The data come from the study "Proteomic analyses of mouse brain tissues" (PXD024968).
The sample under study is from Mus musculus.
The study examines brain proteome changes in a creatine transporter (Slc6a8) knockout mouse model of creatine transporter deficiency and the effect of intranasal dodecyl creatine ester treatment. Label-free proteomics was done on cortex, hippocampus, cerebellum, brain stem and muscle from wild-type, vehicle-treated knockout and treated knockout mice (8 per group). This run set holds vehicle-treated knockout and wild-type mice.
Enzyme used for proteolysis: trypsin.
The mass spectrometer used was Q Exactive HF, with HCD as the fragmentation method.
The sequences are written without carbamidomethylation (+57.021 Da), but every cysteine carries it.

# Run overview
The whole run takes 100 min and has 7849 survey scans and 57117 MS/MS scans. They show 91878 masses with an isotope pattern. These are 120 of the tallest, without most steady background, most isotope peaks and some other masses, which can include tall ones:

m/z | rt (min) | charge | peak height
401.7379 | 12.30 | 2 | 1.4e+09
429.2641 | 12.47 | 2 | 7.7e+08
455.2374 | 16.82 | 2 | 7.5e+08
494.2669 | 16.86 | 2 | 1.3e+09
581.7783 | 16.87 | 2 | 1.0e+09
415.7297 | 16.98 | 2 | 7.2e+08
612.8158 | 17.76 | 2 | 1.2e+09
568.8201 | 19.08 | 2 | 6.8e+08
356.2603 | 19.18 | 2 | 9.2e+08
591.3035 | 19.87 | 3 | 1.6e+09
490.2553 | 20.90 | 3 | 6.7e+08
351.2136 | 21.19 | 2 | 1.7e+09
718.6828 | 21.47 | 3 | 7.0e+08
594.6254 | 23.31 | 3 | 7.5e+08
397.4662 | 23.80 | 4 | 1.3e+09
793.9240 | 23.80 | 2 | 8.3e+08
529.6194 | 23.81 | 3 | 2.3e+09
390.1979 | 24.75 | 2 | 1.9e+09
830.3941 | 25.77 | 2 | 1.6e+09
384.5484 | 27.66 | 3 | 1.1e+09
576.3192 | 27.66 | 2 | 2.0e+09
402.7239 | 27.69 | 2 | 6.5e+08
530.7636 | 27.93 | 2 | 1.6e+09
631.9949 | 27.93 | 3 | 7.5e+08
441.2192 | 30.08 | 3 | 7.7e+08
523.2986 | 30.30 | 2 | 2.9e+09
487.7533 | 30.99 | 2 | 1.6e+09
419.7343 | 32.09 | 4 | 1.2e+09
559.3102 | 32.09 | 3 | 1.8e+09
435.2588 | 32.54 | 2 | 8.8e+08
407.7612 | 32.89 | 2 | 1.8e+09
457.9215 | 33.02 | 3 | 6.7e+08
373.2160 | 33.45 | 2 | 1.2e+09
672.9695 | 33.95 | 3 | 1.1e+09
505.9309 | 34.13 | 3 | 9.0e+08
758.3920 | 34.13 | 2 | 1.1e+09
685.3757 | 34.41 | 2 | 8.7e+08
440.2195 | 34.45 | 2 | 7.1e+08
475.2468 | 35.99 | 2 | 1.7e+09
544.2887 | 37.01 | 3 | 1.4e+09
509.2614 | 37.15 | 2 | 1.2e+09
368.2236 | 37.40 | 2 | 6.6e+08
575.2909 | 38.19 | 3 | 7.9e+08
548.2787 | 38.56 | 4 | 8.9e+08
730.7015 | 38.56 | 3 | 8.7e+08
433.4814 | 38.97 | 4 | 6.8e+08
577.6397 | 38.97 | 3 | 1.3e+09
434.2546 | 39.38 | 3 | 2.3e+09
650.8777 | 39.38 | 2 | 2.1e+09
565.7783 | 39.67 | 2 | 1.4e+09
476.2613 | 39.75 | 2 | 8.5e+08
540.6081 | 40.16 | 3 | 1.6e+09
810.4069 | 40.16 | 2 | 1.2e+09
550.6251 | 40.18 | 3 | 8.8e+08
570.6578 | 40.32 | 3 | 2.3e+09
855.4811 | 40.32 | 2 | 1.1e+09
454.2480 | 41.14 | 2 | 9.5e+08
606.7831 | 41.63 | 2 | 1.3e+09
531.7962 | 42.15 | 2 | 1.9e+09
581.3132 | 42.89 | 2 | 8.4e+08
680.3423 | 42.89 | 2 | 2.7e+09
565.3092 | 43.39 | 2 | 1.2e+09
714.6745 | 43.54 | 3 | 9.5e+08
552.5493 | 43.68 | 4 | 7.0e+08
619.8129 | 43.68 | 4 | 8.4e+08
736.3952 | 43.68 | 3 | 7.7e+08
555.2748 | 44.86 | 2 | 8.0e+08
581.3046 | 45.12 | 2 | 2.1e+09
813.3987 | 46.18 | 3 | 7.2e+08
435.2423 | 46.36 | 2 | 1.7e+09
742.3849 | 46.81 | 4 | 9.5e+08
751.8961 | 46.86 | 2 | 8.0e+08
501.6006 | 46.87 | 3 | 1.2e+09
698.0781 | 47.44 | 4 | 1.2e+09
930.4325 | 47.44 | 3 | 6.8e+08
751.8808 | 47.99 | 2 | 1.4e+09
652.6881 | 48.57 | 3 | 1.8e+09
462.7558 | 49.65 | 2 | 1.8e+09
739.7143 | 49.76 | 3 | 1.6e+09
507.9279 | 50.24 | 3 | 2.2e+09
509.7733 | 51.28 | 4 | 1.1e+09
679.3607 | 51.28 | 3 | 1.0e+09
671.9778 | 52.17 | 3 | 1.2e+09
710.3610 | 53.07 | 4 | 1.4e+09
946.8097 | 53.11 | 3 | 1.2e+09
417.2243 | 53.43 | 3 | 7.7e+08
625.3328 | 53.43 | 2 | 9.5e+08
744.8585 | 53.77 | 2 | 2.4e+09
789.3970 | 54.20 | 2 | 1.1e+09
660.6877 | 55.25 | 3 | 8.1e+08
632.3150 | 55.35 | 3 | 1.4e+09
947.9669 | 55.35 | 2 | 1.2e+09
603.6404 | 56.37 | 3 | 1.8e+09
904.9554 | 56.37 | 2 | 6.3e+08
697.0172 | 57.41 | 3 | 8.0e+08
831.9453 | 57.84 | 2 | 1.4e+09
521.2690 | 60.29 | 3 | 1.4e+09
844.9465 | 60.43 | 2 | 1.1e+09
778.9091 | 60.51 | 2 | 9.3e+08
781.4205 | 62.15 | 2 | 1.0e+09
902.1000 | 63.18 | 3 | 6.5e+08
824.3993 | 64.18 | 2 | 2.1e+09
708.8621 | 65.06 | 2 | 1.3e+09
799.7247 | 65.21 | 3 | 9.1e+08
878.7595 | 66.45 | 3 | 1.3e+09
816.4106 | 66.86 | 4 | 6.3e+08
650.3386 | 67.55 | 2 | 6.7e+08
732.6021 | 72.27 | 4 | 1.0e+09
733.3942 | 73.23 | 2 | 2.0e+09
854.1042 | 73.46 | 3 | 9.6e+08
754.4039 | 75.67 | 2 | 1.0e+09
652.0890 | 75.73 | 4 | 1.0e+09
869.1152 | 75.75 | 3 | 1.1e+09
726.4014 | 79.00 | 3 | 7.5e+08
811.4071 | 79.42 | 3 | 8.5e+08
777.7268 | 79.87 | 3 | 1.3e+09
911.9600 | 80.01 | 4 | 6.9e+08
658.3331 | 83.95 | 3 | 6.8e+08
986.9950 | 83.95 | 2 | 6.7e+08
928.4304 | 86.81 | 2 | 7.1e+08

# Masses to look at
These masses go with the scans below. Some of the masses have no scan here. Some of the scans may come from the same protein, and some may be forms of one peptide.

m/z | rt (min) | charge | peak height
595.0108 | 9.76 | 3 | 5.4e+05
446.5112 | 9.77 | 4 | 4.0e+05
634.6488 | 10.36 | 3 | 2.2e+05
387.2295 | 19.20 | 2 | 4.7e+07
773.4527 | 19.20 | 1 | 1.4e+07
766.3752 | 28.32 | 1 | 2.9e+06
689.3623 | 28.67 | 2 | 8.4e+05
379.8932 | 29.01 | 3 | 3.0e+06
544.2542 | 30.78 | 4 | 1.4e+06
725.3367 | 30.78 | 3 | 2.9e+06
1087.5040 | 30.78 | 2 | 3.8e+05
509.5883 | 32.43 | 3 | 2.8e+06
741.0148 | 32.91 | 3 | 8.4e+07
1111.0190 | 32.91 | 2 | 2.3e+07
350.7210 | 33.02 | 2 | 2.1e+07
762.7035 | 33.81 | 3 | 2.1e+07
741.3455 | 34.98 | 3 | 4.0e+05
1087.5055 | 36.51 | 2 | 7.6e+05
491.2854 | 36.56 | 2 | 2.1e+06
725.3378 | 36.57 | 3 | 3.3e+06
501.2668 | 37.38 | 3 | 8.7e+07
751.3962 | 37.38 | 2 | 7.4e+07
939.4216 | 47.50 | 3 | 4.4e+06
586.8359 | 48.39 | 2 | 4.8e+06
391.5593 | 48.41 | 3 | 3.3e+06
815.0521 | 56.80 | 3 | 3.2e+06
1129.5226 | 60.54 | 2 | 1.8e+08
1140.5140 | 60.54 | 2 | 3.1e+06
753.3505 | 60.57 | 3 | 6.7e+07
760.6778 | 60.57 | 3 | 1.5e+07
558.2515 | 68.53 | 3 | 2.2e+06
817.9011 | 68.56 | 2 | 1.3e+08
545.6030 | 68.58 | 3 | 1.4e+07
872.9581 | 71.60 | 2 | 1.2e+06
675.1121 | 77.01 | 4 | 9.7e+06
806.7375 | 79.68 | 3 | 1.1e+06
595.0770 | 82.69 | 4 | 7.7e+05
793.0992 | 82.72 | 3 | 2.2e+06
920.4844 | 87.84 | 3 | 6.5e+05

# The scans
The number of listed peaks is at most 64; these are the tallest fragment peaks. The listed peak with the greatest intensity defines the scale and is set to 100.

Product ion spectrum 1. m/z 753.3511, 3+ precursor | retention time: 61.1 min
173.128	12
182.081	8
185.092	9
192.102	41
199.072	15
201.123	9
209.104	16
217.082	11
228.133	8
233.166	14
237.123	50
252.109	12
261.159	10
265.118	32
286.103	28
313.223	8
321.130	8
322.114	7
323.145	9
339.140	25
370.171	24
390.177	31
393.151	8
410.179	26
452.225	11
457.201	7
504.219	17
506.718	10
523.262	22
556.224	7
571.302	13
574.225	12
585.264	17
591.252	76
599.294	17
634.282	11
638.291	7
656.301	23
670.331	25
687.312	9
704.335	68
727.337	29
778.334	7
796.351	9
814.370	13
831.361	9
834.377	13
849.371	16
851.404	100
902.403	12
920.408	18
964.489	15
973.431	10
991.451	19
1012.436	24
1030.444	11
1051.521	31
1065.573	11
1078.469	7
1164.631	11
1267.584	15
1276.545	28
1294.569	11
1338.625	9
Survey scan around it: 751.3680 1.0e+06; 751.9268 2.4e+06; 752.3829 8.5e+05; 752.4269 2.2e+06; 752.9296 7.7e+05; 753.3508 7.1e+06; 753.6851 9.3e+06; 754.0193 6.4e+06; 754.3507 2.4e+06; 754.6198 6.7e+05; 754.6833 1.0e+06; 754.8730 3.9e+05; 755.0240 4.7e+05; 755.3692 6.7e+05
Explained peaks:
mz,ion
182.08,y(1)+ +Y
390.18,y(3)+ +HA
504.22,y(4)+ +N
591.25,y(5)+ +S
704.34,y(6)+ +I
851.40,y(7)+ +F
964.49,y(8)+ +L
1051.52,y(9)+ +S
1267.58,y(11)+ +SE
1338.63,y(12)+ +A
265.12,b(2)+ +YT
634.28,b(6)+
778.33,b(8)+ +SG
849.37,b(9)+ +A
920.41,b(10)+ +A
991.45,b(11)+ +A
1078.47,b(12)+ +S
574.23,y(5)-NH3+
687.31,y(6)-NH3+
834.38,y(7)-NH3+
831.36,b(9)-H2O+
902.40,b(10)-H2O+
973.43,b(11)-H2O+
1276.55,b(14)-H2O+
237.12,a(2)+
173.13,internal-SL-CO
185.09,internal-PS
199.07,internal-SE-H2O
201.12,internal-SL
209.10,internal-HA
217.08,internal-SE
233.17,internal-LF-CO
252.11,internal-NH
261.16,internal-LF
321.13,internal-SNH-H2O
323.15,internal-NHA
339.14,internal-SNH
370.17,internal-PSGQ
410.18,internal-SNHA
452.23,internal-ISNH
457.20,internal-PSGQS
Interpretation: YTPSGQSGAAASESLFISNHAY, 0.99

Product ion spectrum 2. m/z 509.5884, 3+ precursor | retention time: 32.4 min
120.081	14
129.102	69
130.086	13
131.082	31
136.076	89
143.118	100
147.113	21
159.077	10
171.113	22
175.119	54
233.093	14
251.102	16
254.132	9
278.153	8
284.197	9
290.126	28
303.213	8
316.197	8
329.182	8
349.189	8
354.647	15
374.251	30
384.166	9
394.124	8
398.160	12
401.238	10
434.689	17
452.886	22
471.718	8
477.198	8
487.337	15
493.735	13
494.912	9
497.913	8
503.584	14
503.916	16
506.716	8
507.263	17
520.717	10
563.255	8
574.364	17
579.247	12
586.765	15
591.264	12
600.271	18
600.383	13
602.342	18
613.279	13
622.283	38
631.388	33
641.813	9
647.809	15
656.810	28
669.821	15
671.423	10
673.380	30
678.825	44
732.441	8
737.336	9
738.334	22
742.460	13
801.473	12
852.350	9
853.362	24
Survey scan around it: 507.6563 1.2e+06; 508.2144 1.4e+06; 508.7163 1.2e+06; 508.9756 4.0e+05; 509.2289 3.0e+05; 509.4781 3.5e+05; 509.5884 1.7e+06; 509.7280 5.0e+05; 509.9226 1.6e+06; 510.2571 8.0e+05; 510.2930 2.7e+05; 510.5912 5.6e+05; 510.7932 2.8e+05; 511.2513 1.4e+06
Explained peaks:
mz,ion
175.12,y(1)+ +R
303.21,y(2)+ +K
374.25,y(3)+ +A
487.34,y(4)+ +I
574.36,y(5)+ +S
631.39,y(6)+ +G
316.20,y(6)++
732.44,y(7)+ +T
586.77,y(11)++
622.28,y(12)++ +A
678.83,y(13)++ +L
452.89,y(13)+++
171.11,b(2)+ +GI
284.20,b(3)+ +L
579.25,b(6)+ +AAD[Cation:Ca]
613.28,y(12)-H2O++
669.82,y(13)-H2O++
143.12,a(2)+
503.58,p-H2O+++
503.92,p-NH3+++
131.08,internal-TG-CO
159.08,internal-TG
329.18,internal-GSIA
Interpretation: GILAADESTGSIAKR and a calcium ion in place of two protons (+37.947 Da), position not fixed by the fragments, 0.90

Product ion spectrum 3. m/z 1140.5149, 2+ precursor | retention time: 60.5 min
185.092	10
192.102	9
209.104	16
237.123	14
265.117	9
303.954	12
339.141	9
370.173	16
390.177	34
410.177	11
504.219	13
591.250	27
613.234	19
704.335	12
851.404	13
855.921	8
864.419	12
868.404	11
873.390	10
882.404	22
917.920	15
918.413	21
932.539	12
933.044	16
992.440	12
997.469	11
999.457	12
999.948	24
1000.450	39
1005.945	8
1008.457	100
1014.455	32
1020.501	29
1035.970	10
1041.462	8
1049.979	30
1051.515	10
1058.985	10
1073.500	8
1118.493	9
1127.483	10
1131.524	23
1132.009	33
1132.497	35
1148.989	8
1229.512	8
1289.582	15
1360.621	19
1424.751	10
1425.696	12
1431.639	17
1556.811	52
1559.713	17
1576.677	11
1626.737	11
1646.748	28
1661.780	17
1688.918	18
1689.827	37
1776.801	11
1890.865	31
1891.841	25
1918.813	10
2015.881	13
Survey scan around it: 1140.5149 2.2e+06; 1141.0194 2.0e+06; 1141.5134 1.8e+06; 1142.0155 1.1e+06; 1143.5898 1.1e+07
Relative to scan 1, this peptide measures about 21.98 Da heavier. The peaks in common include that scan's b(2)+, y(3)+, y(4)+, y(5)+, y(6)+, y(7)+ and y(9)+. Shifted by that mass: scan 1's y(11)+ to 1289.58, y(12)+ to 1360.62.
Explained peaks:
mz,ion
390.18,y(3)+ +HAY
504.22,y(4)+ +N
591.25,y(5)+ +S
704.34,y(6)+ +I
851.40,y(7)+ +F
1051.52,y(9)+ +SL
1289.58,y(11)+ +SE[Cation:Na]
1360.62,y(12)+ +A
1431.64,y(13)+ +A
1559.71,y(15)+ +GA
1646.75,y(16)+ +S
2015.88,y(20)+
1008.46,y(20)++
1058.99,y(21)++ +T
265.12,b(2)+ +YT
1229.51,b(13)+
1576.68,b(16)+ +SLF
1776.80,b(18)+ +IS
1890.87,b(19)+ +N
1014.46,b(20)++ +H
1049.98,b(21)++ +A
999.46,y(20)-H2O++
999.95,y(20)-NH3++
1005.95,b(20)-NH3++
1041.46,b(21)-NH3++
237.12,a(2)+
1131.52,p-H2O++
1132.01,p-NH3++
185.09,internal-PS
209.10,internal-HA
339.14,internal-SNH
370.17,internal-PSGQ
410.18,internal-SNHA
1000.45,y(20)-NH3++ isotope
Interpretation: YTPSGQSGAAASESLFISNHAY with a sodium ion in place of a proton (+21.982 Da); the site is not settled, 0.90

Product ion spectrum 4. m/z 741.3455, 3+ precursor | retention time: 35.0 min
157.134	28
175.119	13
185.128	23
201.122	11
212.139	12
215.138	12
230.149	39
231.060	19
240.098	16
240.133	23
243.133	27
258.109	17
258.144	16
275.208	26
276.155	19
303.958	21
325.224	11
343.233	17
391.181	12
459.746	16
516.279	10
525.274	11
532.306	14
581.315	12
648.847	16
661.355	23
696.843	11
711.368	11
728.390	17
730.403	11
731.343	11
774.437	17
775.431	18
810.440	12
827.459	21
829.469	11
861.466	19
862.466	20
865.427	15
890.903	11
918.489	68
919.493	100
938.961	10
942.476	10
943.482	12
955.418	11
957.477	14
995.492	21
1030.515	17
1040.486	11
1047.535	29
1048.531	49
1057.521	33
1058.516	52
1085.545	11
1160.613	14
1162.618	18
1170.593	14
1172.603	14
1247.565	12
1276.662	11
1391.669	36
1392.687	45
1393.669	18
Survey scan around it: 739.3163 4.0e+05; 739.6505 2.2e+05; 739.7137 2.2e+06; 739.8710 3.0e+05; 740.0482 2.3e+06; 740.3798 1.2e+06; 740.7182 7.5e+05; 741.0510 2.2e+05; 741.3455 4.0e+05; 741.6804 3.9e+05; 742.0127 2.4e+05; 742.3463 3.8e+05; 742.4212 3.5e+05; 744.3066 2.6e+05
Explained peaks:
mz,ion
276.16,y(2)+ +EK
391.18,y(3)+ +D
1247.57,y(10)+
731.34,y(12)++ +DV
890.90,y(15)++ +STM
955.42,y(16)++ +E
185.13,b(2)+ +LA
258.14,y(2)-H2O+
157.13,a(2)+
Interpretation: LAQESTMDVEN[Deamidated]DKQQLDEK, 0.40; LAQESTMDVENDKQ[Deamidated]QLDEK, 0.25; LAQESTMDVENDKQQ[Deamidated]LDEK, 0.20
The peaks do not settle the modification site.

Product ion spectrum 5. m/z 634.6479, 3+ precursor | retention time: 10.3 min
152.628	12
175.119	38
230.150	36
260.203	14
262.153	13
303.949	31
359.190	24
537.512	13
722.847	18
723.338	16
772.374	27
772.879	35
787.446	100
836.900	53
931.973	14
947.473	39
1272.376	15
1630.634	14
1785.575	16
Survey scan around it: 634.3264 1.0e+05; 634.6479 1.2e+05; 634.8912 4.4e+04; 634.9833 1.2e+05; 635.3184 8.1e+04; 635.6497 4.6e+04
Explained peaks:
mz,ion
175.12,y(1)+ +R
787.45,y(8)+
947.47,y(9)+ +C
722.85,y(13)++
772.37,y(14)++ +V
836.90,y(15)++ +E
230.15,b(2)+ +TK
359.19,b(3)+ +E
772.88,y(14)++ isotope
Interpretation: TKEVVCTHCPTGTAGKR, 0.90

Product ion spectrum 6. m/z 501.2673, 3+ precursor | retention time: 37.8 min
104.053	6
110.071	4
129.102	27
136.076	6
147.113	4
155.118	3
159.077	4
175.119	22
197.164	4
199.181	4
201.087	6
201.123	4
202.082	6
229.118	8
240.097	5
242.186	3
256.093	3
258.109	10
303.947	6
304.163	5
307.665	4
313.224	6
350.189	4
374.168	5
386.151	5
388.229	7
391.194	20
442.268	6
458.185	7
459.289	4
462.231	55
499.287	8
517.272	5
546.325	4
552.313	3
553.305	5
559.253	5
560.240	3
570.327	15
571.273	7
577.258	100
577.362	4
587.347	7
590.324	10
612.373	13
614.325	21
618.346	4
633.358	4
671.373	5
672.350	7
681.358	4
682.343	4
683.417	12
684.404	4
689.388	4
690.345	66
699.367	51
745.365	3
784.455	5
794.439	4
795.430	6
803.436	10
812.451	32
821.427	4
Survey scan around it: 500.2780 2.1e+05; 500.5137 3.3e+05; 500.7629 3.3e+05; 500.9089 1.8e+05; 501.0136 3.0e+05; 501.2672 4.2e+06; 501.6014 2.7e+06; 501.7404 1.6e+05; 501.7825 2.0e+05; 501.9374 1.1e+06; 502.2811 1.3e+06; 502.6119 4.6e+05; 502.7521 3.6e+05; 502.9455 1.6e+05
Explained peaks:
mz,ion
175.12,y(1)+ +R
304.16,y(2)+ +E
391.19,y(3)+ +S
462.23,y(4)+ +A
577.26,y(5)+ +D
690.35,y(6)+ +L
242.19,b(2)+ +KI
313.22,b(3)+ +A
442.27,b(4)+ +E
570.33,b(5)+ +Q
699.37,b(6)+ +E
350.19,b(6)++
812.45,b(7)+ +L
374.17,y(3)-NH3+
559.25,y(5)-H2O+
552.31,b(5)-H2O+
553.31,b(5)-NH3+
681.36,b(6)-H2O+
682.34,b(6)-NH3+
794.44,b(7)-H2O+
795.43,b(7)-NH3+
671.37,a(6)+
784.46,a(7)+
159.08,internal-AS
201.09,internal-AE
201.12,internal-LD-CO
229.12,internal-LD
240.10,internal-EQ-H2O
258.11,internal-EQ
458.19,internal-AEQE
Interpretation: KIAEQELLDASER, 0.99

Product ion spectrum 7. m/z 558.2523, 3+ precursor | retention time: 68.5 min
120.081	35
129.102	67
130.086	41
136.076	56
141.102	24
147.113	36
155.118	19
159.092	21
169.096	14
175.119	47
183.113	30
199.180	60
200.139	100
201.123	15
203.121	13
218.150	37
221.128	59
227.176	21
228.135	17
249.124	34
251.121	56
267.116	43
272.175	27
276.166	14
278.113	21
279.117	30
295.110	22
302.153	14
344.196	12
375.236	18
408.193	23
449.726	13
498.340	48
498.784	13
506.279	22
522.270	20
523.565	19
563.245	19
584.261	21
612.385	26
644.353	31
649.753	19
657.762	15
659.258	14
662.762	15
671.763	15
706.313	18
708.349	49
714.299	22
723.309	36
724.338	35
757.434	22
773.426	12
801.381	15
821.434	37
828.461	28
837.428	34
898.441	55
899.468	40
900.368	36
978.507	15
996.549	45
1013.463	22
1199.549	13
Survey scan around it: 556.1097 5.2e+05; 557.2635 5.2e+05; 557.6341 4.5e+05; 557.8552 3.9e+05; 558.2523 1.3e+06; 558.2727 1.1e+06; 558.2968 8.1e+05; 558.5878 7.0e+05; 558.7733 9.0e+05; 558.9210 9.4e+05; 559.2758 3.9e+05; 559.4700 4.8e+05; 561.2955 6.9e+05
Explained peaks:
mz,ion
147.11,y(1)+ +K
218.15,y(2)+ +A
714.30,y(6)+
723.31,y(13)++
228.14,b(2)+ +NL
129.10,y(1)-H2O+
130.09,y(1)-NH3+
201.12,y(2)-NH3+
200.14,a(2)+
Interpretation: NLTEEMAGLDETIAK and a calcium ion in place of two protons (+37.947 Da), position not fixed by the fragments, 0.40

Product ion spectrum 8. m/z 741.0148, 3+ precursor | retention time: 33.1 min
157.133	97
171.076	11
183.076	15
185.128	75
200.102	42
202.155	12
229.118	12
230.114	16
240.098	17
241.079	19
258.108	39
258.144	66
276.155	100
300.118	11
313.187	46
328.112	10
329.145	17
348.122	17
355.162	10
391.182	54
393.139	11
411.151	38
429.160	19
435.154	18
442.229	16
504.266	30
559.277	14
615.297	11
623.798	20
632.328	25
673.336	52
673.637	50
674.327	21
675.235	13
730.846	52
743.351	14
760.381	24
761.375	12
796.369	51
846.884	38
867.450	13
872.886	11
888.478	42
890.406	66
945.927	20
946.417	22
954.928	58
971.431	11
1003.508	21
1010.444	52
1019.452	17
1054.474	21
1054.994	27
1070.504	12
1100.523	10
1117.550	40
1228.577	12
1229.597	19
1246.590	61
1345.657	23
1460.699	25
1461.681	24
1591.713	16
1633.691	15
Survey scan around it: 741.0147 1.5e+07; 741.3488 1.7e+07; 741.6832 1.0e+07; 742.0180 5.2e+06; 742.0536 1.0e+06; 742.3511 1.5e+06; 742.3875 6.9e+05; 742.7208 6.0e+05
Explained peaks:
mz,ion
276.16,y(2)+ +EK
391.18,y(3)+ +D
504.27,y(4)+ +L
632.33,y(5)+ +Q
760.38,y(6)+ +Q
888.48,y(7)+ +K
1003.51,y(8)+ +D
1117.55,y(9)+ +N
559.28,y(9)++
1246.59,y(10)+ +E
623.80,y(10)++
1345.66,y(11)+ +V
673.34,y(11)++
730.85,y(12)++ +D
1591.71,y(13)+ +M
796.37,y(13)++
846.88,y(14)++ +T
890.41,y(15)++ +S
954.93,y(16)++ +E
1054.47,y(18)++ +AQ
185.13,b(2)+ +LA
313.19,b(3)+ +Q
442.23,b(4)+ +E
258.14,y(2)-H2O+
615.30,y(5)-NH3+
1100.52,y(9)-NH3+
1228.58,y(10)-H2O+
945.93,y(16)-H2O++
946.42,y(16)-NH3++
1010.44,y(17)-NH3++
157.13,a(2)+
200.10,internal-AQ
229.12,internal-VE
230.11,internal-QE-CO
240.10,internal-QE-H2O
258.11,internal-QE
329.15,internal-AQE
348.12,internal-TMD
435.15,internal-STMD
Interpretation: LAQESTMDVENDKQQLDEK, 0.99

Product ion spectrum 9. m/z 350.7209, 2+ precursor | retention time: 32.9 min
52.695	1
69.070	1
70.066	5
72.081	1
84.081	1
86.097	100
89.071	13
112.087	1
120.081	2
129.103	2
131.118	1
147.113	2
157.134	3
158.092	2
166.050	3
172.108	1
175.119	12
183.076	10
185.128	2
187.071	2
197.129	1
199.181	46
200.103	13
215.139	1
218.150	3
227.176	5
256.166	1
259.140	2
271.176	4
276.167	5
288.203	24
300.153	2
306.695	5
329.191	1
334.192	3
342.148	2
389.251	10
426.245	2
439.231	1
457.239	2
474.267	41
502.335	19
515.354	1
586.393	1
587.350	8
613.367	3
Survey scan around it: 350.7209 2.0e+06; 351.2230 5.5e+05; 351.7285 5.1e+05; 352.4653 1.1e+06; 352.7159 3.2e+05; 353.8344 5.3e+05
Explained peaks: no assignments
Interpretation: unknown

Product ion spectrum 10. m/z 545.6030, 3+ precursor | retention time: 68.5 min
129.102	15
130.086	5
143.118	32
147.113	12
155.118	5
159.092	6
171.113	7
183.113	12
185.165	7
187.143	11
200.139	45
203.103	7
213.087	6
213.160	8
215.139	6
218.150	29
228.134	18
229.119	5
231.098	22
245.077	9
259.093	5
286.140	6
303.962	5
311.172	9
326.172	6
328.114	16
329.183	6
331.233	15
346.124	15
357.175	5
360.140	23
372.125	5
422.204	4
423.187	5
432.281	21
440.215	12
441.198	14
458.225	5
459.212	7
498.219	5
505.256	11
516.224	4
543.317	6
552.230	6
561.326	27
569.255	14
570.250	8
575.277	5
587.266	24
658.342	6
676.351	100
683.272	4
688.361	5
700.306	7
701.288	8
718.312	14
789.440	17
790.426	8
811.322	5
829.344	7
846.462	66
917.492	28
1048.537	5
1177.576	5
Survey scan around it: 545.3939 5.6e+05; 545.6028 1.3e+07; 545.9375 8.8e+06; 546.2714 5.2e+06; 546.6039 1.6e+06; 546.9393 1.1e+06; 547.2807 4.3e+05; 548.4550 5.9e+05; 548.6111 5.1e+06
Explained peaks:
mz,ion
147.11,y(1)+ +K
218.15,y(2)+ +A
331.23,y(3)+ +I
432.28,y(4)+ +T
561.33,y(5)+ +E
676.35,y(6)+ +D
789.44,y(7)+ +L
846.46,y(8)+ +G
917.49,y(9)+ +A
1048.54,y(10)+ +M
1177.58,y(11)+ +E
228.13,b(2)+ +NL
329.18,b(3)+ +T
458.23,b(4)+ +E
587.27,b(5)+ +E
718.31,b(6)+ +M
129.10,y(1)-H2O+
130.09,y(1)-NH3+
543.32,y(5)-H2O+
658.34,y(6)-H2O+
311.17,b(3)-H2O+
440.22,b(4)-H2O+
441.20,b(4)-NH3+
569.26,b(5)-H2O+
700.31,b(6)-H2O+
701.29,b(6)-NH3+
829.34,b(8)-NH3+
200.14,a(2)+
143.12,internal-GL-CO
171.11,internal-GL
187.14,internal-LT-CO
203.10,internal-TE-CO
213.09,internal-TE-H2O
215.14,internal-LT
229.12,internal-LD
231.10,internal-TE
245.08,internal-DE
259.09,internal-EE
286.14,internal-GLD
328.11,internal-DET-H2O
346.12,internal-DET
357.18,internal-AGLD
360.14,internal-TEE
Interpretation: NLTEEMAGLDETIAK, 0.99

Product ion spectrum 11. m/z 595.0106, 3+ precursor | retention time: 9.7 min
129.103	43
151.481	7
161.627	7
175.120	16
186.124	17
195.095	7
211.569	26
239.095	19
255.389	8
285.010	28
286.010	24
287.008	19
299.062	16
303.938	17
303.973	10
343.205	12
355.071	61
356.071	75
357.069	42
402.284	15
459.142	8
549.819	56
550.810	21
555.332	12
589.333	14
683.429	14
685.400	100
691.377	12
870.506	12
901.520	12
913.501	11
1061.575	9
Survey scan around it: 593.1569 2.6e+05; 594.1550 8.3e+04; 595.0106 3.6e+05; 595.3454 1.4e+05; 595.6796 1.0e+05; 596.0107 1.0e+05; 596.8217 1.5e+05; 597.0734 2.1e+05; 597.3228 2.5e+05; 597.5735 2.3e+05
Explained peaks:
mz,ion
175.12,y(1)+ +R
402.28,y(3)+ +VK
685.40,y(6)+ +PAD
343.21,y(6)++
870.51,y(8)+ +GK
550.81,y(10)++ +TE
555.33,b(5)+
683.43,b(6)+ +K
913.50,b(8)+ +TE
549.82,b(10)++ +GK
691.38,b(13)++ +PAD
589.33,p-NH3+++
Interpretation: RPTSIKTEGKPADVKR, 0.90

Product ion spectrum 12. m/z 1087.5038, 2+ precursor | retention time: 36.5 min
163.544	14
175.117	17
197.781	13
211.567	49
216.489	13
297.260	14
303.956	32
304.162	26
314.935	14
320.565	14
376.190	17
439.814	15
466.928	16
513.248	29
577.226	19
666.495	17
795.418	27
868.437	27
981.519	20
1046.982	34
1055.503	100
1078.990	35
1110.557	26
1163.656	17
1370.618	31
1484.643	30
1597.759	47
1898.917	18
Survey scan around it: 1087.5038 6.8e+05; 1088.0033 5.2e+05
Explained peaks:
mz,ion
175.12,y(1)+ +R
376.19,y(3)+ +SN
513.25,y(4)+ +H
868.44,y(7)+ +QLN
981.52,y(8)+ +I
1110.56,y(9)+ +E
1597.76,y(13)+
577.23,b(5)+
1370.62,b(12)-CH4SO+
1078.99,p-NH3++
Interpretation: KM[Oxidation]EGDLNEMEIQLNHSNR, 0.90

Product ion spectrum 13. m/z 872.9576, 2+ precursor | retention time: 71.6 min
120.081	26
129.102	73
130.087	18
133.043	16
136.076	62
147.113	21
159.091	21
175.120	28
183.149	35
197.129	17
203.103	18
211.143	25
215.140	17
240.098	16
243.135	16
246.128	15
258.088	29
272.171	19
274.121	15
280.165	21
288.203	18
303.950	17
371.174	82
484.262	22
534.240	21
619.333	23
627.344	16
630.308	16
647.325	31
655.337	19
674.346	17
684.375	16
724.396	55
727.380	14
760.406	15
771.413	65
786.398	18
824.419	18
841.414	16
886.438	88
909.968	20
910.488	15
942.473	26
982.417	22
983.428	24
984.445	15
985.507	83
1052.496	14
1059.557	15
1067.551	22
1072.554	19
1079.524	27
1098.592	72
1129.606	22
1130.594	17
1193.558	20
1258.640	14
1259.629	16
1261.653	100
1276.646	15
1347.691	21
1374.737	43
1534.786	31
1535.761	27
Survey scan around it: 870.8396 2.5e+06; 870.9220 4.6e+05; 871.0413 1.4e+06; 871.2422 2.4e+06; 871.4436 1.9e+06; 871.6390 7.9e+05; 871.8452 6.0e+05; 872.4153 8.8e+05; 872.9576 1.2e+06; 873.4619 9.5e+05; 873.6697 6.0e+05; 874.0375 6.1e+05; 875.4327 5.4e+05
Explained peaks:
mz,ion
175.12,y(1)+ +R
272.17,y(2)+ +P
684.38,y(7)+
771.41,y(8)+ +S
886.44,y(9)+ +D
985.51,y(10)+ +V
1098.59,y(11)+ +L
1261.65,y(12)+ +Y
1374.74,y(13)+ +I
1534.79,y(14)+ +C
211.14,b(2)+ +LP
371.17,b(3)+ +C
484.26,b(4)+ +I
647.33,b(5)+ +Y
760.41,b(6)+ +L
183.15,a(2)+
246.13,internal-CI-CO
274.12,internal-CI
534.24,internal-PCIY
133.04,imm(C(cam))
136.08,imm(Y)
Interpretation: LPCIYLVDSGGANLPR, 0.99

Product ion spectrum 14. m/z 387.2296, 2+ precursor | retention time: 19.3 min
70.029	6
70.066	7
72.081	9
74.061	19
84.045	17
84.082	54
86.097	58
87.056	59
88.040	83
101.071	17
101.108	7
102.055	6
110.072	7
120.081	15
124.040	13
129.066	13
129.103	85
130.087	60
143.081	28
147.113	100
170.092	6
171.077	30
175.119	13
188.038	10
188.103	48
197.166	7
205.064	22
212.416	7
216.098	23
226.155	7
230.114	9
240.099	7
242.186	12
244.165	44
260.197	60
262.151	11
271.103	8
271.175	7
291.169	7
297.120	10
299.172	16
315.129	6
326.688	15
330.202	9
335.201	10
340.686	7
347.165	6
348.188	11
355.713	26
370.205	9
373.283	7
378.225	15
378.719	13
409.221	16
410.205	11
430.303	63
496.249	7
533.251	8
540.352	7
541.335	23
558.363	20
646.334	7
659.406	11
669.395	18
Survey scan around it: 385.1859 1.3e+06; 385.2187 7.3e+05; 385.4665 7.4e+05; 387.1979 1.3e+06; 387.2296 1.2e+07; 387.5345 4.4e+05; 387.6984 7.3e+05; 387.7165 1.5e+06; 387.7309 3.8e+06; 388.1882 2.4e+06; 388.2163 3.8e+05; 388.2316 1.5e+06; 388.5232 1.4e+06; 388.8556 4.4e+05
Explained peaks:
mz,ion
147.11,y(1)+ +K
260.20,y(2)+ +L
373.28,y(3)+ +I
430.30,y(4)+ +G
558.36,y(5)+ +Q
659.41,y(6)+ +T
216.10,b(2)+ +NT
129.10,y(1)-H2O+
130.09,y(1)-NH3+
242.19,y(2)-H2O+
541.34,y(5)-NH3+
271.18,y(5)-NH3++
496.25,b(5)-H2O+
87.06,a(1)+
188.10,a(2)+
378.23,p-H2O++
378.72,p-NH3++
230.11,internal-TQ
299.17,internal-QGI
74.06,imm(T)
84.05,imm(Q-NH3)
84.08,imm(K-NH3)
86.10,imm(L/I)
101.07,imm(Q)
101.11,imm(K)
Interpretation: NTQGILK, 0.99

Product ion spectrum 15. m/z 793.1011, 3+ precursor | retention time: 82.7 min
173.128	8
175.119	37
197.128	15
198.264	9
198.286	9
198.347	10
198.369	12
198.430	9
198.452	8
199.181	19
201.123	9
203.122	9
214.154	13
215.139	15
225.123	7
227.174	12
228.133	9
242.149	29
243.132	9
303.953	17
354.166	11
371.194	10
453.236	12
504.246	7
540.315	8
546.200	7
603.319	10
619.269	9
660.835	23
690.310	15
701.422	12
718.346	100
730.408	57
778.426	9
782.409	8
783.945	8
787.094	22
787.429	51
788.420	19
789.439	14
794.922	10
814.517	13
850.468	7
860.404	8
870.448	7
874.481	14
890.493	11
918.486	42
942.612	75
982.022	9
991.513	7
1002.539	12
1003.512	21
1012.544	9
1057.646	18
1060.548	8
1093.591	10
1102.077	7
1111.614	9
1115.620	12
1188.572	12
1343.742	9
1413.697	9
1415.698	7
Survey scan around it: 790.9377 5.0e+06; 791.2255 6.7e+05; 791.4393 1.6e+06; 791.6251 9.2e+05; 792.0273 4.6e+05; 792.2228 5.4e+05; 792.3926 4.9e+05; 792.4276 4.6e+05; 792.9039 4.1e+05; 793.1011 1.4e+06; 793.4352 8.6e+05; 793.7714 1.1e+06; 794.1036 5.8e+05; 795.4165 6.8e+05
Explained peaks:
mz,ion
175.12,y(1)+ +R
701.42,y(6)+
814.52,y(7)+ +L
942.61,y(8)+ +K
1057.65,y(9)+ +D
730.41,y(12)++ +MRD
794.92,y(13)++ +E
870.45,y(14)++ +E[Cation:Na]
242.15,b(3)+ +AGL
789.44,b(8)+
918.49,b(9)+ +E
603.32,b(11)++ +MR
660.84,b(12)++ +D
718.35,b(13)++ +D
782.41,b(14)++ +K
1102.08,b(20)++
1003.51,y(17)-NH3++
1093.59,b(20)-NH3++
214.15,a(3)+
890.49,a(9)+
787.09,p-H2O+++
787.43,p-NH3+++
197.13,internal-IT-H2O
199.18,internal-LL-CO
215.14,internal-IT
227.17,internal-LL
Interpretation: AGLLGLLEEMRDDKLAQLITR plus a sodium ion in place of a proton (+21.982 Da), site not determined, 0.90

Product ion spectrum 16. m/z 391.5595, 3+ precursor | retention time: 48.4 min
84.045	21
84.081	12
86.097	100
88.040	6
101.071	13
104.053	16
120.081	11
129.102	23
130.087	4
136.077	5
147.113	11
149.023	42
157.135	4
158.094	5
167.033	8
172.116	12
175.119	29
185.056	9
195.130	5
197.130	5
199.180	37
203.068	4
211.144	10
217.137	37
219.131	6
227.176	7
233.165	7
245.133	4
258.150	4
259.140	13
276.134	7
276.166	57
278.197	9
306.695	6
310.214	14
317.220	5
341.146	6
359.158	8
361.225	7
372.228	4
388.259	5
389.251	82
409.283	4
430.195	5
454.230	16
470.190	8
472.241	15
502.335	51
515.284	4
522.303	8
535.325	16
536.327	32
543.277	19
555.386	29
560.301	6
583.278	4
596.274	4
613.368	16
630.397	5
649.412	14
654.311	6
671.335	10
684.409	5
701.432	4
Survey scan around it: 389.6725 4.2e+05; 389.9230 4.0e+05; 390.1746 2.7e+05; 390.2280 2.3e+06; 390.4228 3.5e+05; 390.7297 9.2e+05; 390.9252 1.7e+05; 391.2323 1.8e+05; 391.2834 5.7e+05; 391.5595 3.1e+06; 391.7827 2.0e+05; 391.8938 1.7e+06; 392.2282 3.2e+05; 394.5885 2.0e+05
Explained peaks:
mz,ion
175.12,y(1)+ +R
276.17,y(2)+ +T
389.25,y(3)+ +I
195.13,y(3)++
502.34,y(4)+ +L
630.40,y(5)+ +Q
701.43,y(6)+ +A
359.16,b(3)+ +DDK
472.24,b(4)+ +L
543.28,b(5)+ +A
671.34,b(6)+ +Q
158.09,y(1)-NH3+
259.14,y(2)-NH3+
372.23,y(3)-NH3+
613.37,y(5)-NH3+
306.70,y(5)-H2O++
684.41,y(6)-NH3+
341.15,b(3)-H2O+
454.23,b(4)-H2O+
654.31,b(6)-NH3+
88.04,a(1)+
203.07,a(2)+
515.28,a(5)+
199.18,internal-LI-CO
227.18,internal-LI
84.05,imm(Q-NH3)
84.08,imm(K-NH3)
86.10,imm(L/I)
101.07,imm(Q)
Interpretation: DDKLAQLITR, 0.99

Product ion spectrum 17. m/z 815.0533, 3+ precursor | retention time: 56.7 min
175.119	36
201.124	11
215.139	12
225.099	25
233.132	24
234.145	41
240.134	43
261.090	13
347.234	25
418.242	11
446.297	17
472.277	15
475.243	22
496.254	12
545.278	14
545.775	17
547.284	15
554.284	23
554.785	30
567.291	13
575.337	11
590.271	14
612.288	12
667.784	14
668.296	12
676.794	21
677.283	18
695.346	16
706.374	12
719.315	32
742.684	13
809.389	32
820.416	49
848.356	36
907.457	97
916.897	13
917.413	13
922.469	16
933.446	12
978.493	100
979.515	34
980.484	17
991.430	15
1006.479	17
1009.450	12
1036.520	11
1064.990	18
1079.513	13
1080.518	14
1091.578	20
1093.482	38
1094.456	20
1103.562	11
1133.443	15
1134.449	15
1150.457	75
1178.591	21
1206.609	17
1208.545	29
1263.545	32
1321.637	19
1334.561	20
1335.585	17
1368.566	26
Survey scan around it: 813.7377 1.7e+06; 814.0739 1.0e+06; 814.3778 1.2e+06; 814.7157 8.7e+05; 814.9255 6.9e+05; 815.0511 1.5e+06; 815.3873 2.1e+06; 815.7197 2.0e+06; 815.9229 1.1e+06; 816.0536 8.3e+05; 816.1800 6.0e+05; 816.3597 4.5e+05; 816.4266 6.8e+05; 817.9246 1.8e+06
Explained peaks:
mz,ion
234.15,y(2)+ +SK
347.23,y(3)+ +I
446.30,y(4)+ +V
575.34,y(5)+ +E
706.37,y(6)+ +M
820.42,y(7)+ +N
907.46,y(8)+ +S
978.49,y(9)+ +A
1091.58,y(10)+ +L
1206.61,y(11)+ +D
1321.64,y(12)+ +D
1009.45,b(8)+
676.79,b(11)++ +IDD
215.14,y(4)-NH3++
240.13,b(2)-H2O+
991.43,b(8)-H2O+
1334.56,b(11)-H2O+
667.78,b(11)-H2O++
809.39,p-NH3+++
Interpretation: EKSEM[Oxidation]KMEIDDLASNMEVISK, 0.65; EKSEMKM[Oxidation]EIDDLASNMEVISK, 0.30
The peaks do not settle the modification site.

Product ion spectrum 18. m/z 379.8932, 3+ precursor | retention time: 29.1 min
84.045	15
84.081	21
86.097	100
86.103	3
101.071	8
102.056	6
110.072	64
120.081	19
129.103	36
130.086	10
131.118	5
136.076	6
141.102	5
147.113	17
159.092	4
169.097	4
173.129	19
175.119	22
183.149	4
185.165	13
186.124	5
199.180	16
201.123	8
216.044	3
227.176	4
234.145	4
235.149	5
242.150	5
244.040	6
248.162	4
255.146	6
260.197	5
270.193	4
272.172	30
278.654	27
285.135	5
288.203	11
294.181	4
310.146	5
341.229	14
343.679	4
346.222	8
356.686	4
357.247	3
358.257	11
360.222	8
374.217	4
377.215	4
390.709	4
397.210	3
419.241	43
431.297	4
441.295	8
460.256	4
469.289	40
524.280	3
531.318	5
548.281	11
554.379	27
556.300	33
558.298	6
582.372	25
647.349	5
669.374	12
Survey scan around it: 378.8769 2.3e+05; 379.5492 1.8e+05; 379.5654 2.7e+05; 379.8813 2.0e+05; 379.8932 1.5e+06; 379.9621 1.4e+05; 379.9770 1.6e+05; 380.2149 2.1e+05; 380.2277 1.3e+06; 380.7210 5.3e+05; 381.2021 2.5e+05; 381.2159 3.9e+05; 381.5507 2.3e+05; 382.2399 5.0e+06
Explained peaks:
mz,ion
175.12,y(1)+ +R
272.17,y(2)+ +P
419.24,y(3)+ +F
556.30,y(4)+ +H
278.65,y(4)++
270.19,b(2)+ +RL
341.23,b(3)+ +A
469.29,b(4)+ +Q
235.15,b(4)++
582.37,b(5)+ +I
360.22,b(6)++ +H
255.15,y(2)-NH3+
390.71,y(6)-NH3++
441.30,a(4)+
554.38,a(5)+
374.22,p-NH3+++
242.15,internal-QI
285.14,internal-HF
84.05,imm(Q-NH3)
86.10,imm(L/I)
101.07,imm(Q)
110.07,imm(H)
120.08,imm(F)
Interpretation: RLAQIHFPR, 0.99

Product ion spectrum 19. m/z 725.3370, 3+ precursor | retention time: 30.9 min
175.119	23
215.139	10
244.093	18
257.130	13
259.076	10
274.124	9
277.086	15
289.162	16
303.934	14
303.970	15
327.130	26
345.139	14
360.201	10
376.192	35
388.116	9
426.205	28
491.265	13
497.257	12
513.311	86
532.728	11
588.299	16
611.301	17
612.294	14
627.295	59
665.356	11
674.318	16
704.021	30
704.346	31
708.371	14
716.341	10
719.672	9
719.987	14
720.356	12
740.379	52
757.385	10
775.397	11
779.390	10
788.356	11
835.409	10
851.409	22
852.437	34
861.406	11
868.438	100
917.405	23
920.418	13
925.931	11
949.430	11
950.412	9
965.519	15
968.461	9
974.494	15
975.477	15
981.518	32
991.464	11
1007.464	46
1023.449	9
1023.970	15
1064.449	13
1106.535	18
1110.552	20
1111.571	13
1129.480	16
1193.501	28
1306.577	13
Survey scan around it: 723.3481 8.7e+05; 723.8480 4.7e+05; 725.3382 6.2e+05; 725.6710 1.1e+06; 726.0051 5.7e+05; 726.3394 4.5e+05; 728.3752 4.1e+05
The same neutral mass as scan 12, at another charge, but 6 min earlier. A modification may sit on another residue here, which would move the fragments between the two sites. The peaks in common include that scan's y(1)+, y(3)+, y(7)+, y(8)+ and y(9)+.
Explained peaks:
mz,ion
175.12,y(1)+ +R
289.16,y(2)+ +N
376.19,y(3)+ +S
257.13,y(4)++ +H
627.30,y(5)+ +N
740.38,y(6)+ +L
868.44,y(7)+ +Q
981.52,y(8)+ +I
491.27,y(8)++
1110.55,y(9)+ +E
1023.45,y(17)++
674.32,b(6)+
788.36,b(7)+ +N
917.41,b(8)+ +E
1064.45,b(9)+ +M[Oxidation]
532.73,b(9)++
1193.50,b(10)+ +E
1306.58,b(11)+ +I
851.41,y(7)-NH3+
426.21,y(7)-NH3++
949.43,y(16)-NH3++
1129.48,b(10)-CH4SO+
719.67,p-NH3+++
244.09,internal-NE
259.08,internal-EM[Oxidation]-H2O
277.09,internal-EM[Oxidation]
Interpretation: KMEGDLNEM[Oxidation]EIQLNHSNR, 0.99

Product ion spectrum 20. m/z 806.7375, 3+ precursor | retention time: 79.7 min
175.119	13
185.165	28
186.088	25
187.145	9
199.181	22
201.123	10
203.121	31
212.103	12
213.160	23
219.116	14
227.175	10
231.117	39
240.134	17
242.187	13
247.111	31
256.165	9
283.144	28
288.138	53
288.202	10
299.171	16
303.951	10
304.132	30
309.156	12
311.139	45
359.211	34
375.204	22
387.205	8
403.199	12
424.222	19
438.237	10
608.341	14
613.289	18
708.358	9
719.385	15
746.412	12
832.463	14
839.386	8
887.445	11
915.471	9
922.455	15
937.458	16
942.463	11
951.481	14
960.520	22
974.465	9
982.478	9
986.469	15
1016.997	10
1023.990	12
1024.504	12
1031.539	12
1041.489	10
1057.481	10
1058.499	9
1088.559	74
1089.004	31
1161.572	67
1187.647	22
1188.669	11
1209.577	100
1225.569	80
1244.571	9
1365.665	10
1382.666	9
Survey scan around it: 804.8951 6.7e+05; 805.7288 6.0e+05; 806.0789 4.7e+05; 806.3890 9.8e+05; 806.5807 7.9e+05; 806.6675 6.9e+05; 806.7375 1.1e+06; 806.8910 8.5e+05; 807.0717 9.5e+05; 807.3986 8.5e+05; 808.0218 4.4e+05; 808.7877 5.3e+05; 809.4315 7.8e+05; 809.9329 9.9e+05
Explained peaks: no assignments
Interpretation: unassigned

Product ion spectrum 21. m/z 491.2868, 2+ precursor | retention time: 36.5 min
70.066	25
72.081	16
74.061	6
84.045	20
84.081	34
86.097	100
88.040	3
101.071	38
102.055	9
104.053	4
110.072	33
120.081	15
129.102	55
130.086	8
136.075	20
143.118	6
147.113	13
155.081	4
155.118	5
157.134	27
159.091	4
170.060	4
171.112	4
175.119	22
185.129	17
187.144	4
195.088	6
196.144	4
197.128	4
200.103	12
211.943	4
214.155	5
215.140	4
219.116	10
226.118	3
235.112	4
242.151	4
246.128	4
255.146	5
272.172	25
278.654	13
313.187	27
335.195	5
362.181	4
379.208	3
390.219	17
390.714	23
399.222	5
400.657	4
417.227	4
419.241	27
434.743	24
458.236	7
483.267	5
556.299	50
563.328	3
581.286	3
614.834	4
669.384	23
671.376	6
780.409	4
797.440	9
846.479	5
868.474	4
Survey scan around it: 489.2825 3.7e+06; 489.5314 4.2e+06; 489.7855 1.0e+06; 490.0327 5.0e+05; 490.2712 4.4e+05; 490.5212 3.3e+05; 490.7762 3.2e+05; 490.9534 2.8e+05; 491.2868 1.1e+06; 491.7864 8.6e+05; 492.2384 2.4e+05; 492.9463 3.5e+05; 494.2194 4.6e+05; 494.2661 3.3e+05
Compared with scan 18, this peptide measures about 156.10 Da lighter. The peaks in common include that scan's y(1)+, y(2)+, y(3)+, y(4)+ and y(4)++. Moved by the same mass: that scan's b(3)+ to 185.13 (b(2)+ here), b(4)+ to 313.19 (b(3)+ here).
Explained peaks:
mz,ion
175.12,y(1)+ +R
272.17,y(2)+ +P
419.24,y(3)+ +F
556.30,y(4)+ +H
278.65,y(4)++
669.38,y(5)+ +I
335.20,y(5)++
797.44,y(6)+ +Q
399.22,y(6)++
868.47,y(7)+ +A
434.74,y(7)++
185.13,b(2)+ +LA
313.19,b(3)+ +Q
563.33,b(5)+ +IH
255.15,y(2)-NH3+
780.41,y(6)-NH3+
390.71,y(6)-NH3++
157.13,a(2)+
200.10,internal-AQ
214.16,internal-QI-CO
242.15,internal-QI
379.21,internal-QIH
70.07,imm(P)
84.05,imm(Q-NH3)
86.10,imm(L/I)
101.07,imm(Q)
110.07,imm(H)
120.08,imm(F)
Interpretation: LAQIHFPR, 0.99

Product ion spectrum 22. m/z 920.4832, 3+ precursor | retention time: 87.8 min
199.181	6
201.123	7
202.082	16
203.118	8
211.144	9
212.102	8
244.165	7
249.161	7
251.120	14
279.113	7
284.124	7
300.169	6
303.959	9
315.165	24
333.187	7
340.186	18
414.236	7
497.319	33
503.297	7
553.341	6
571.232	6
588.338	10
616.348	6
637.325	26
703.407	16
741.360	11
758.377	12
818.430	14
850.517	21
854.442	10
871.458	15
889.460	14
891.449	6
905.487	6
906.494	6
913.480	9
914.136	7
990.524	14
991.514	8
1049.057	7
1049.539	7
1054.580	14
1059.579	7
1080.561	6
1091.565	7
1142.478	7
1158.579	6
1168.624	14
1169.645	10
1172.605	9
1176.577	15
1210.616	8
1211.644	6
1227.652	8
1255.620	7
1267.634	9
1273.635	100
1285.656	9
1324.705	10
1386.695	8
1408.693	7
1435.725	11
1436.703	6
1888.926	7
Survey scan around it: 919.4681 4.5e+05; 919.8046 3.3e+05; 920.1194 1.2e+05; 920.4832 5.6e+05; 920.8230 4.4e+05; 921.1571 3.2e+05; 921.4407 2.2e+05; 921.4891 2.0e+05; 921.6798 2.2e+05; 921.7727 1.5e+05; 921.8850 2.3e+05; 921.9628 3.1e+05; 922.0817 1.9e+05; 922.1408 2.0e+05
Explained peaks:
mz,ion
333.19,y(3)+ +TGR
503.30,y(5)+ +GL
703.41,y(7)+ +SL
818.43,y(8)+ +D
889.46,y(9)+ +A
990.52,y(10)+ +T
1176.58,y(12)+ +GE
1273.64,y(13)+ +P
637.33,y(13)++
1386.70,y(14)+ +L
202.08,b(2)+ +SN
315.17,b(3)+ +L
414.24,b(4)+ +V
758.38,b(8)+
871.46,b(9)+ +I
1158.58,y(12)-H2O+
1255.62,y(13)-H2O+
741.36,b(8)-NH3+
854.44,b(9)-NH3+
201.12,internal-SL
211.14,internal-IP
284.12,internal-PGE
340.19,internal-PLE
571.23,internal-PGETAD
Interpretation: SNLVGMGVIPLEYLPGETADSLGLTGR, 0.99

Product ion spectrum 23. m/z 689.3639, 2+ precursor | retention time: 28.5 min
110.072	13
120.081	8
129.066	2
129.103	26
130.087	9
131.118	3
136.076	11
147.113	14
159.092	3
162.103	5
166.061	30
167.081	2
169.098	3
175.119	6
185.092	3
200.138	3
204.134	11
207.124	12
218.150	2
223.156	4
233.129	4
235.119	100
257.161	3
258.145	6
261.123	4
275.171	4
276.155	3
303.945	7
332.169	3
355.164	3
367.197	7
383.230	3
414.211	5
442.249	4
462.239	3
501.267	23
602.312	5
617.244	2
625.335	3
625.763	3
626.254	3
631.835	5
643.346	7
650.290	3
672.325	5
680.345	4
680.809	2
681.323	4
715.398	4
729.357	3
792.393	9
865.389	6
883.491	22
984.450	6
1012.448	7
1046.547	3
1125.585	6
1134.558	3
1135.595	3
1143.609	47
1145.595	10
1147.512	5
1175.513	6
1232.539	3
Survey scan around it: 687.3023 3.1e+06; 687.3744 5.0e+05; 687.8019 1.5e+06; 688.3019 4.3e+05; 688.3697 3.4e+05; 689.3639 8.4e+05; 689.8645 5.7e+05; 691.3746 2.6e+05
Explained peaks:
mz,ion
147.11,y(1)+ +K
275.17,y(2)+ +Q
501.27,y(4)+ +PE
602.31,y(5)+ +T
715.40,y(6)+ +L
883.49,y(8)+ +PA
442.25,y(8)++
1046.55,y(9)+ +Y
1143.61,y(10)+ +P
235.12,b(2)+ +PH
332.17,b(3)+ +P
129.10,y(1)-H2O+
130.09,y(1)-NH3+
257.16,y(2)-H2O+
258.15,y(2)-NH3+
1125.59,y(10)-H2O+
631.84,y(11)-H2O++
207.12,a(2)+
169.10,internal-PA
233.13,internal-PY-CO
261.12,internal-PY
355.16,internal-PEQ
383.23,internal-PALT
643.35,internal-PYPALT
110.07,imm(H)
136.08,imm(Y)
Interpretation: PHPYPALTPEQK, 0.99
Probable co-eluting peptide: SSFRGDTNFYGK, charge 2, m/z 689.83; its peaks: y(2)+ 204.13, y(3)+ 367.20, b(6)+ 650.29, y(6)+ 729.36, b(9)+ 1012.45, b(10)+ 1175.51, b(11)+ 1232.54

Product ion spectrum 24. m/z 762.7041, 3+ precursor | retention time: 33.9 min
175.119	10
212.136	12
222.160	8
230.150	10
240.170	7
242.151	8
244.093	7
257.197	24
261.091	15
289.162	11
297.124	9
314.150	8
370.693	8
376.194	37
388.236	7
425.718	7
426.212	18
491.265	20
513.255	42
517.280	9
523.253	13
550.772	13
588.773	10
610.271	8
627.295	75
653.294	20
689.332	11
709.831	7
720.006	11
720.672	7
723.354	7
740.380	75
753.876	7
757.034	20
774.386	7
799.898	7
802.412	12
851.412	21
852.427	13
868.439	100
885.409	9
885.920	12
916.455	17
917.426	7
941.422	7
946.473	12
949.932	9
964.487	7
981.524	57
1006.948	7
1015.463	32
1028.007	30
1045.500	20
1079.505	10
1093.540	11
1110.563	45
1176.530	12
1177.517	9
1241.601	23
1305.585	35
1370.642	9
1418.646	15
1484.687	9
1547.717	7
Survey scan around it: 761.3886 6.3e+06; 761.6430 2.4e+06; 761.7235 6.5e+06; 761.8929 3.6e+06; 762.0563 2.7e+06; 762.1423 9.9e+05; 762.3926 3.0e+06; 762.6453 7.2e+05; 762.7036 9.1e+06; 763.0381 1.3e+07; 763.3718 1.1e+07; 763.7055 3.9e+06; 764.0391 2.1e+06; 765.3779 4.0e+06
Compared with scan 12, this peptide measures about 112.10 Da heavier. Recurring here: scan 12's y(1)+, y(3)+, y(4)+, y(7)+, y(8)+ and y(9)+. Moved by the same mass: scan 12's b(5)+ to 689.33 (b(6)+ here).
Explained peaks:
mz,ion
175.12,y(1)+ +R
289.16,y(2)+ +N
376.19,y(3)+ +S
513.26,y(4)+ +H
627.30,y(5)+ +N
314.15,y(5)++
740.38,y(6)+ +L
370.69,y(6)++
868.44,y(7)+ +Q
981.52,y(8)+ +I
491.27,y(8)++
1110.56,y(9)+ +E
1241.60,y(10)+ +M
1370.64,y(11)+ +E
1484.69,y(12)+ +N
885.41,y(15)++ +GDL
949.93,y(16)++ +E
1015.46,y(17)++ +M
1079.51,y(18)++ +K
720.01,y(18)+++
257.20,b(2)+ +KK
388.24,b(3)+ +M
517.28,b(4)+ +E
689.33,b(6)+ +GD
802.41,b(7)+ +L
916.46,b(8)+ +N
1045.50,b(9)+ +E
523.25,b(9)++
1176.53,b(10)+ +M
588.77,b(10)++
1305.59,b(11)+ +E
653.29,b(11)++
709.83,b(12)++ +I
610.27,y(5)-NH3+
723.35,y(6)-NH3+
851.41,y(7)-NH3+
425.72,y(7)-H2O++
426.21,y(7)-NH3++
964.49,y(8)-NH3+
1093.54,y(9)-NH3+
941.42,y(16)-NH3++
1006.95,y(17)-NH3++
240.17,b(2)-NH3+
757.03,p-NH3+++
242.15,internal-IQ
244.09,internal-NE
261.09,internal-ME
Interpretation: KKMEGDLNEMEIQLNHSNR, 0.99

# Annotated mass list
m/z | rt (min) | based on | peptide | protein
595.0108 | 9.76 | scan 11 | RPTSIKTEGKPADVKR | Map4
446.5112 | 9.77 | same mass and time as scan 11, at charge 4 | RPTSIKTEGKPADVKR | Map4
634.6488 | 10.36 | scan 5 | TKEVVCTHCPTGTAGKR | Lamc1
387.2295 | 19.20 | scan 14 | NTQGILK | Myh1 (or a close relative)
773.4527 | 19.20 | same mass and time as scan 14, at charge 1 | NTQGILK | Myh1 (or a close relative)
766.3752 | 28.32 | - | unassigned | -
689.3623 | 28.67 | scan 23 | PHPYPALTPEQK | Aldoa
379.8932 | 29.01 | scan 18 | RLAQIHFPR | Serpina1c (or a close relative)
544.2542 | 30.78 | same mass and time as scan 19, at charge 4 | KMEGDLNEM[Oxidation]EIQLNHSNR | Myh1 (or a close relative)
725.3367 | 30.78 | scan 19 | KMEGDLNEM[Oxidation]EIQLNHSNR | Myh1 (or a close relative)
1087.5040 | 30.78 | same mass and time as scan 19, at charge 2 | KMEGDLNEM[Oxidation]EIQLNHSNR | Myh1 (or a close relative)
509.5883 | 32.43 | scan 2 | GILAADESTGSIAKR, carrying a calcium ion in place of two protons (+37.947 Da) at an undetermined site | Aldoa
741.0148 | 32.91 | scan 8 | LAQESTMDVENDKQQLDEK | Myh1
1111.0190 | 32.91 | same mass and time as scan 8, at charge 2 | LAQESTMDVENDKQQLDEK | Myh1
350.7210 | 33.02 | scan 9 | unassigned | -
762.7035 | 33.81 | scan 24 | KKMEGDLNEMEIQLNHSNR | Myh1 (or a close relative)
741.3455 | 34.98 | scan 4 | LAQESTMDVEN[Deamidated]DKQQLDEK (site uncertain) | Myh1
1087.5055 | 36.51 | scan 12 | KM[Oxidation]EGDLNEMEIQLNHSNR | Myh1 (or a close relative)
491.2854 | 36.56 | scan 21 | LAQIHFPR | Serpina1c (or a close relative)
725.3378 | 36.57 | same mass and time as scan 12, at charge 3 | KM[Oxidation]EGDLNEMEIQLNHSNR | Myh1 (or a close relative)
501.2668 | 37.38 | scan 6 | KIAEQELLDASER | Myh1 (or a close relative)
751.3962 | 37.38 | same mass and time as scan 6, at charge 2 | KIAEQELLDASER | Myh1 (or a close relative)
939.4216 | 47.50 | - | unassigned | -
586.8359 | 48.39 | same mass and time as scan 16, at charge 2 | DDKLAQLITR | Myh1 (or a close relative)
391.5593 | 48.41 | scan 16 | DDKLAQLITR | Myh1 (or a close relative)
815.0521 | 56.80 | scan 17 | EKSEM[Oxidation]KMEIDDLASNMEVISK (site uncertain) | Myh1
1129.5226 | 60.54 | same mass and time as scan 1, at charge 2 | YTPSGQSGAAASESLFISNHAY | Aldoa
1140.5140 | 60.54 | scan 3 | YTPSGQSGAAASESLFISNHAY, carrying a sodium ion in place of a proton (+21.982 Da) at an undetermined site | Aldoa
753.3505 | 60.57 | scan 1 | YTPSGQSGAAASESLFISNHAY | Aldoa
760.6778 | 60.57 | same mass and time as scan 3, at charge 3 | YTPSGQSGAAASESLFISNHAY, carrying a sodium ion in place of a proton (+21.982 Da) at an undetermined site | Aldoa
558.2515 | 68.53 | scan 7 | NLTEEMAGLDETIAK and a calcium ion in place of two protons (+37.947 Da), position not fixed by the fragments (only a guess) | Myh1 (or a close relative), if the peptide is right
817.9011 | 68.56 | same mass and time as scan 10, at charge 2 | NLTEEMAGLDETIAK | Myh1 (or a close relative)
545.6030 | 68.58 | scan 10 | NLTEEMAGLDETIAK | Myh1 (or a close relative)
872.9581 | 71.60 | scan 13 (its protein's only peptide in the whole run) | LPCIYLVDSGGANLPR | Mccc2 (rests on one peptide)
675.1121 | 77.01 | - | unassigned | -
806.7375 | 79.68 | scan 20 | unassigned | -
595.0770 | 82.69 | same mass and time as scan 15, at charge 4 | AGLLGLLEEMRDDKLAQLITR with a sodium ion in place of a proton (+21.982 Da) (unlocalised) | Myh1 (or a close relative)
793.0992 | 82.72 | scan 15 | AGLLGLLEEMRDDKLAQLITR with a sodium ion in place of a proton (+21.982 Da) (unlocalised) | Myh1 (or a close relative)
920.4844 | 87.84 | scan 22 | SNLVGMGVIPLEYLPGETADSLGLTGR | Aco1

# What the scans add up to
- Scans 1, 2, 3 and 23: 3 peptides of Fructose-bisphosphate aldolase A (Aldoa, P05064). These scans cover residues 2-13, 29-43 and 343-364 of its 364 residues.
- Scans 4, 6, 8, 10, 12, 14, 15, 16, 17, 19 and 24: 9 peptides of Myosin-1 (Myh1, Q5SX40). These scans cover residues 774-794, 984-998, 1068-1086, 1227-1247, 1623-1641, 1652-1658 and 1707-1719 of its 1942 residues. 7 of the peptides could also come from a close relative. Scan 7 may belong here too.
- Scans 18 and 21: 2 peptides of Alpha-1-antitrypsin 1-3 (Serpina1c, Q00896). These scans cover residues 300-308 of its 412 residues. Each could also come from a close relative.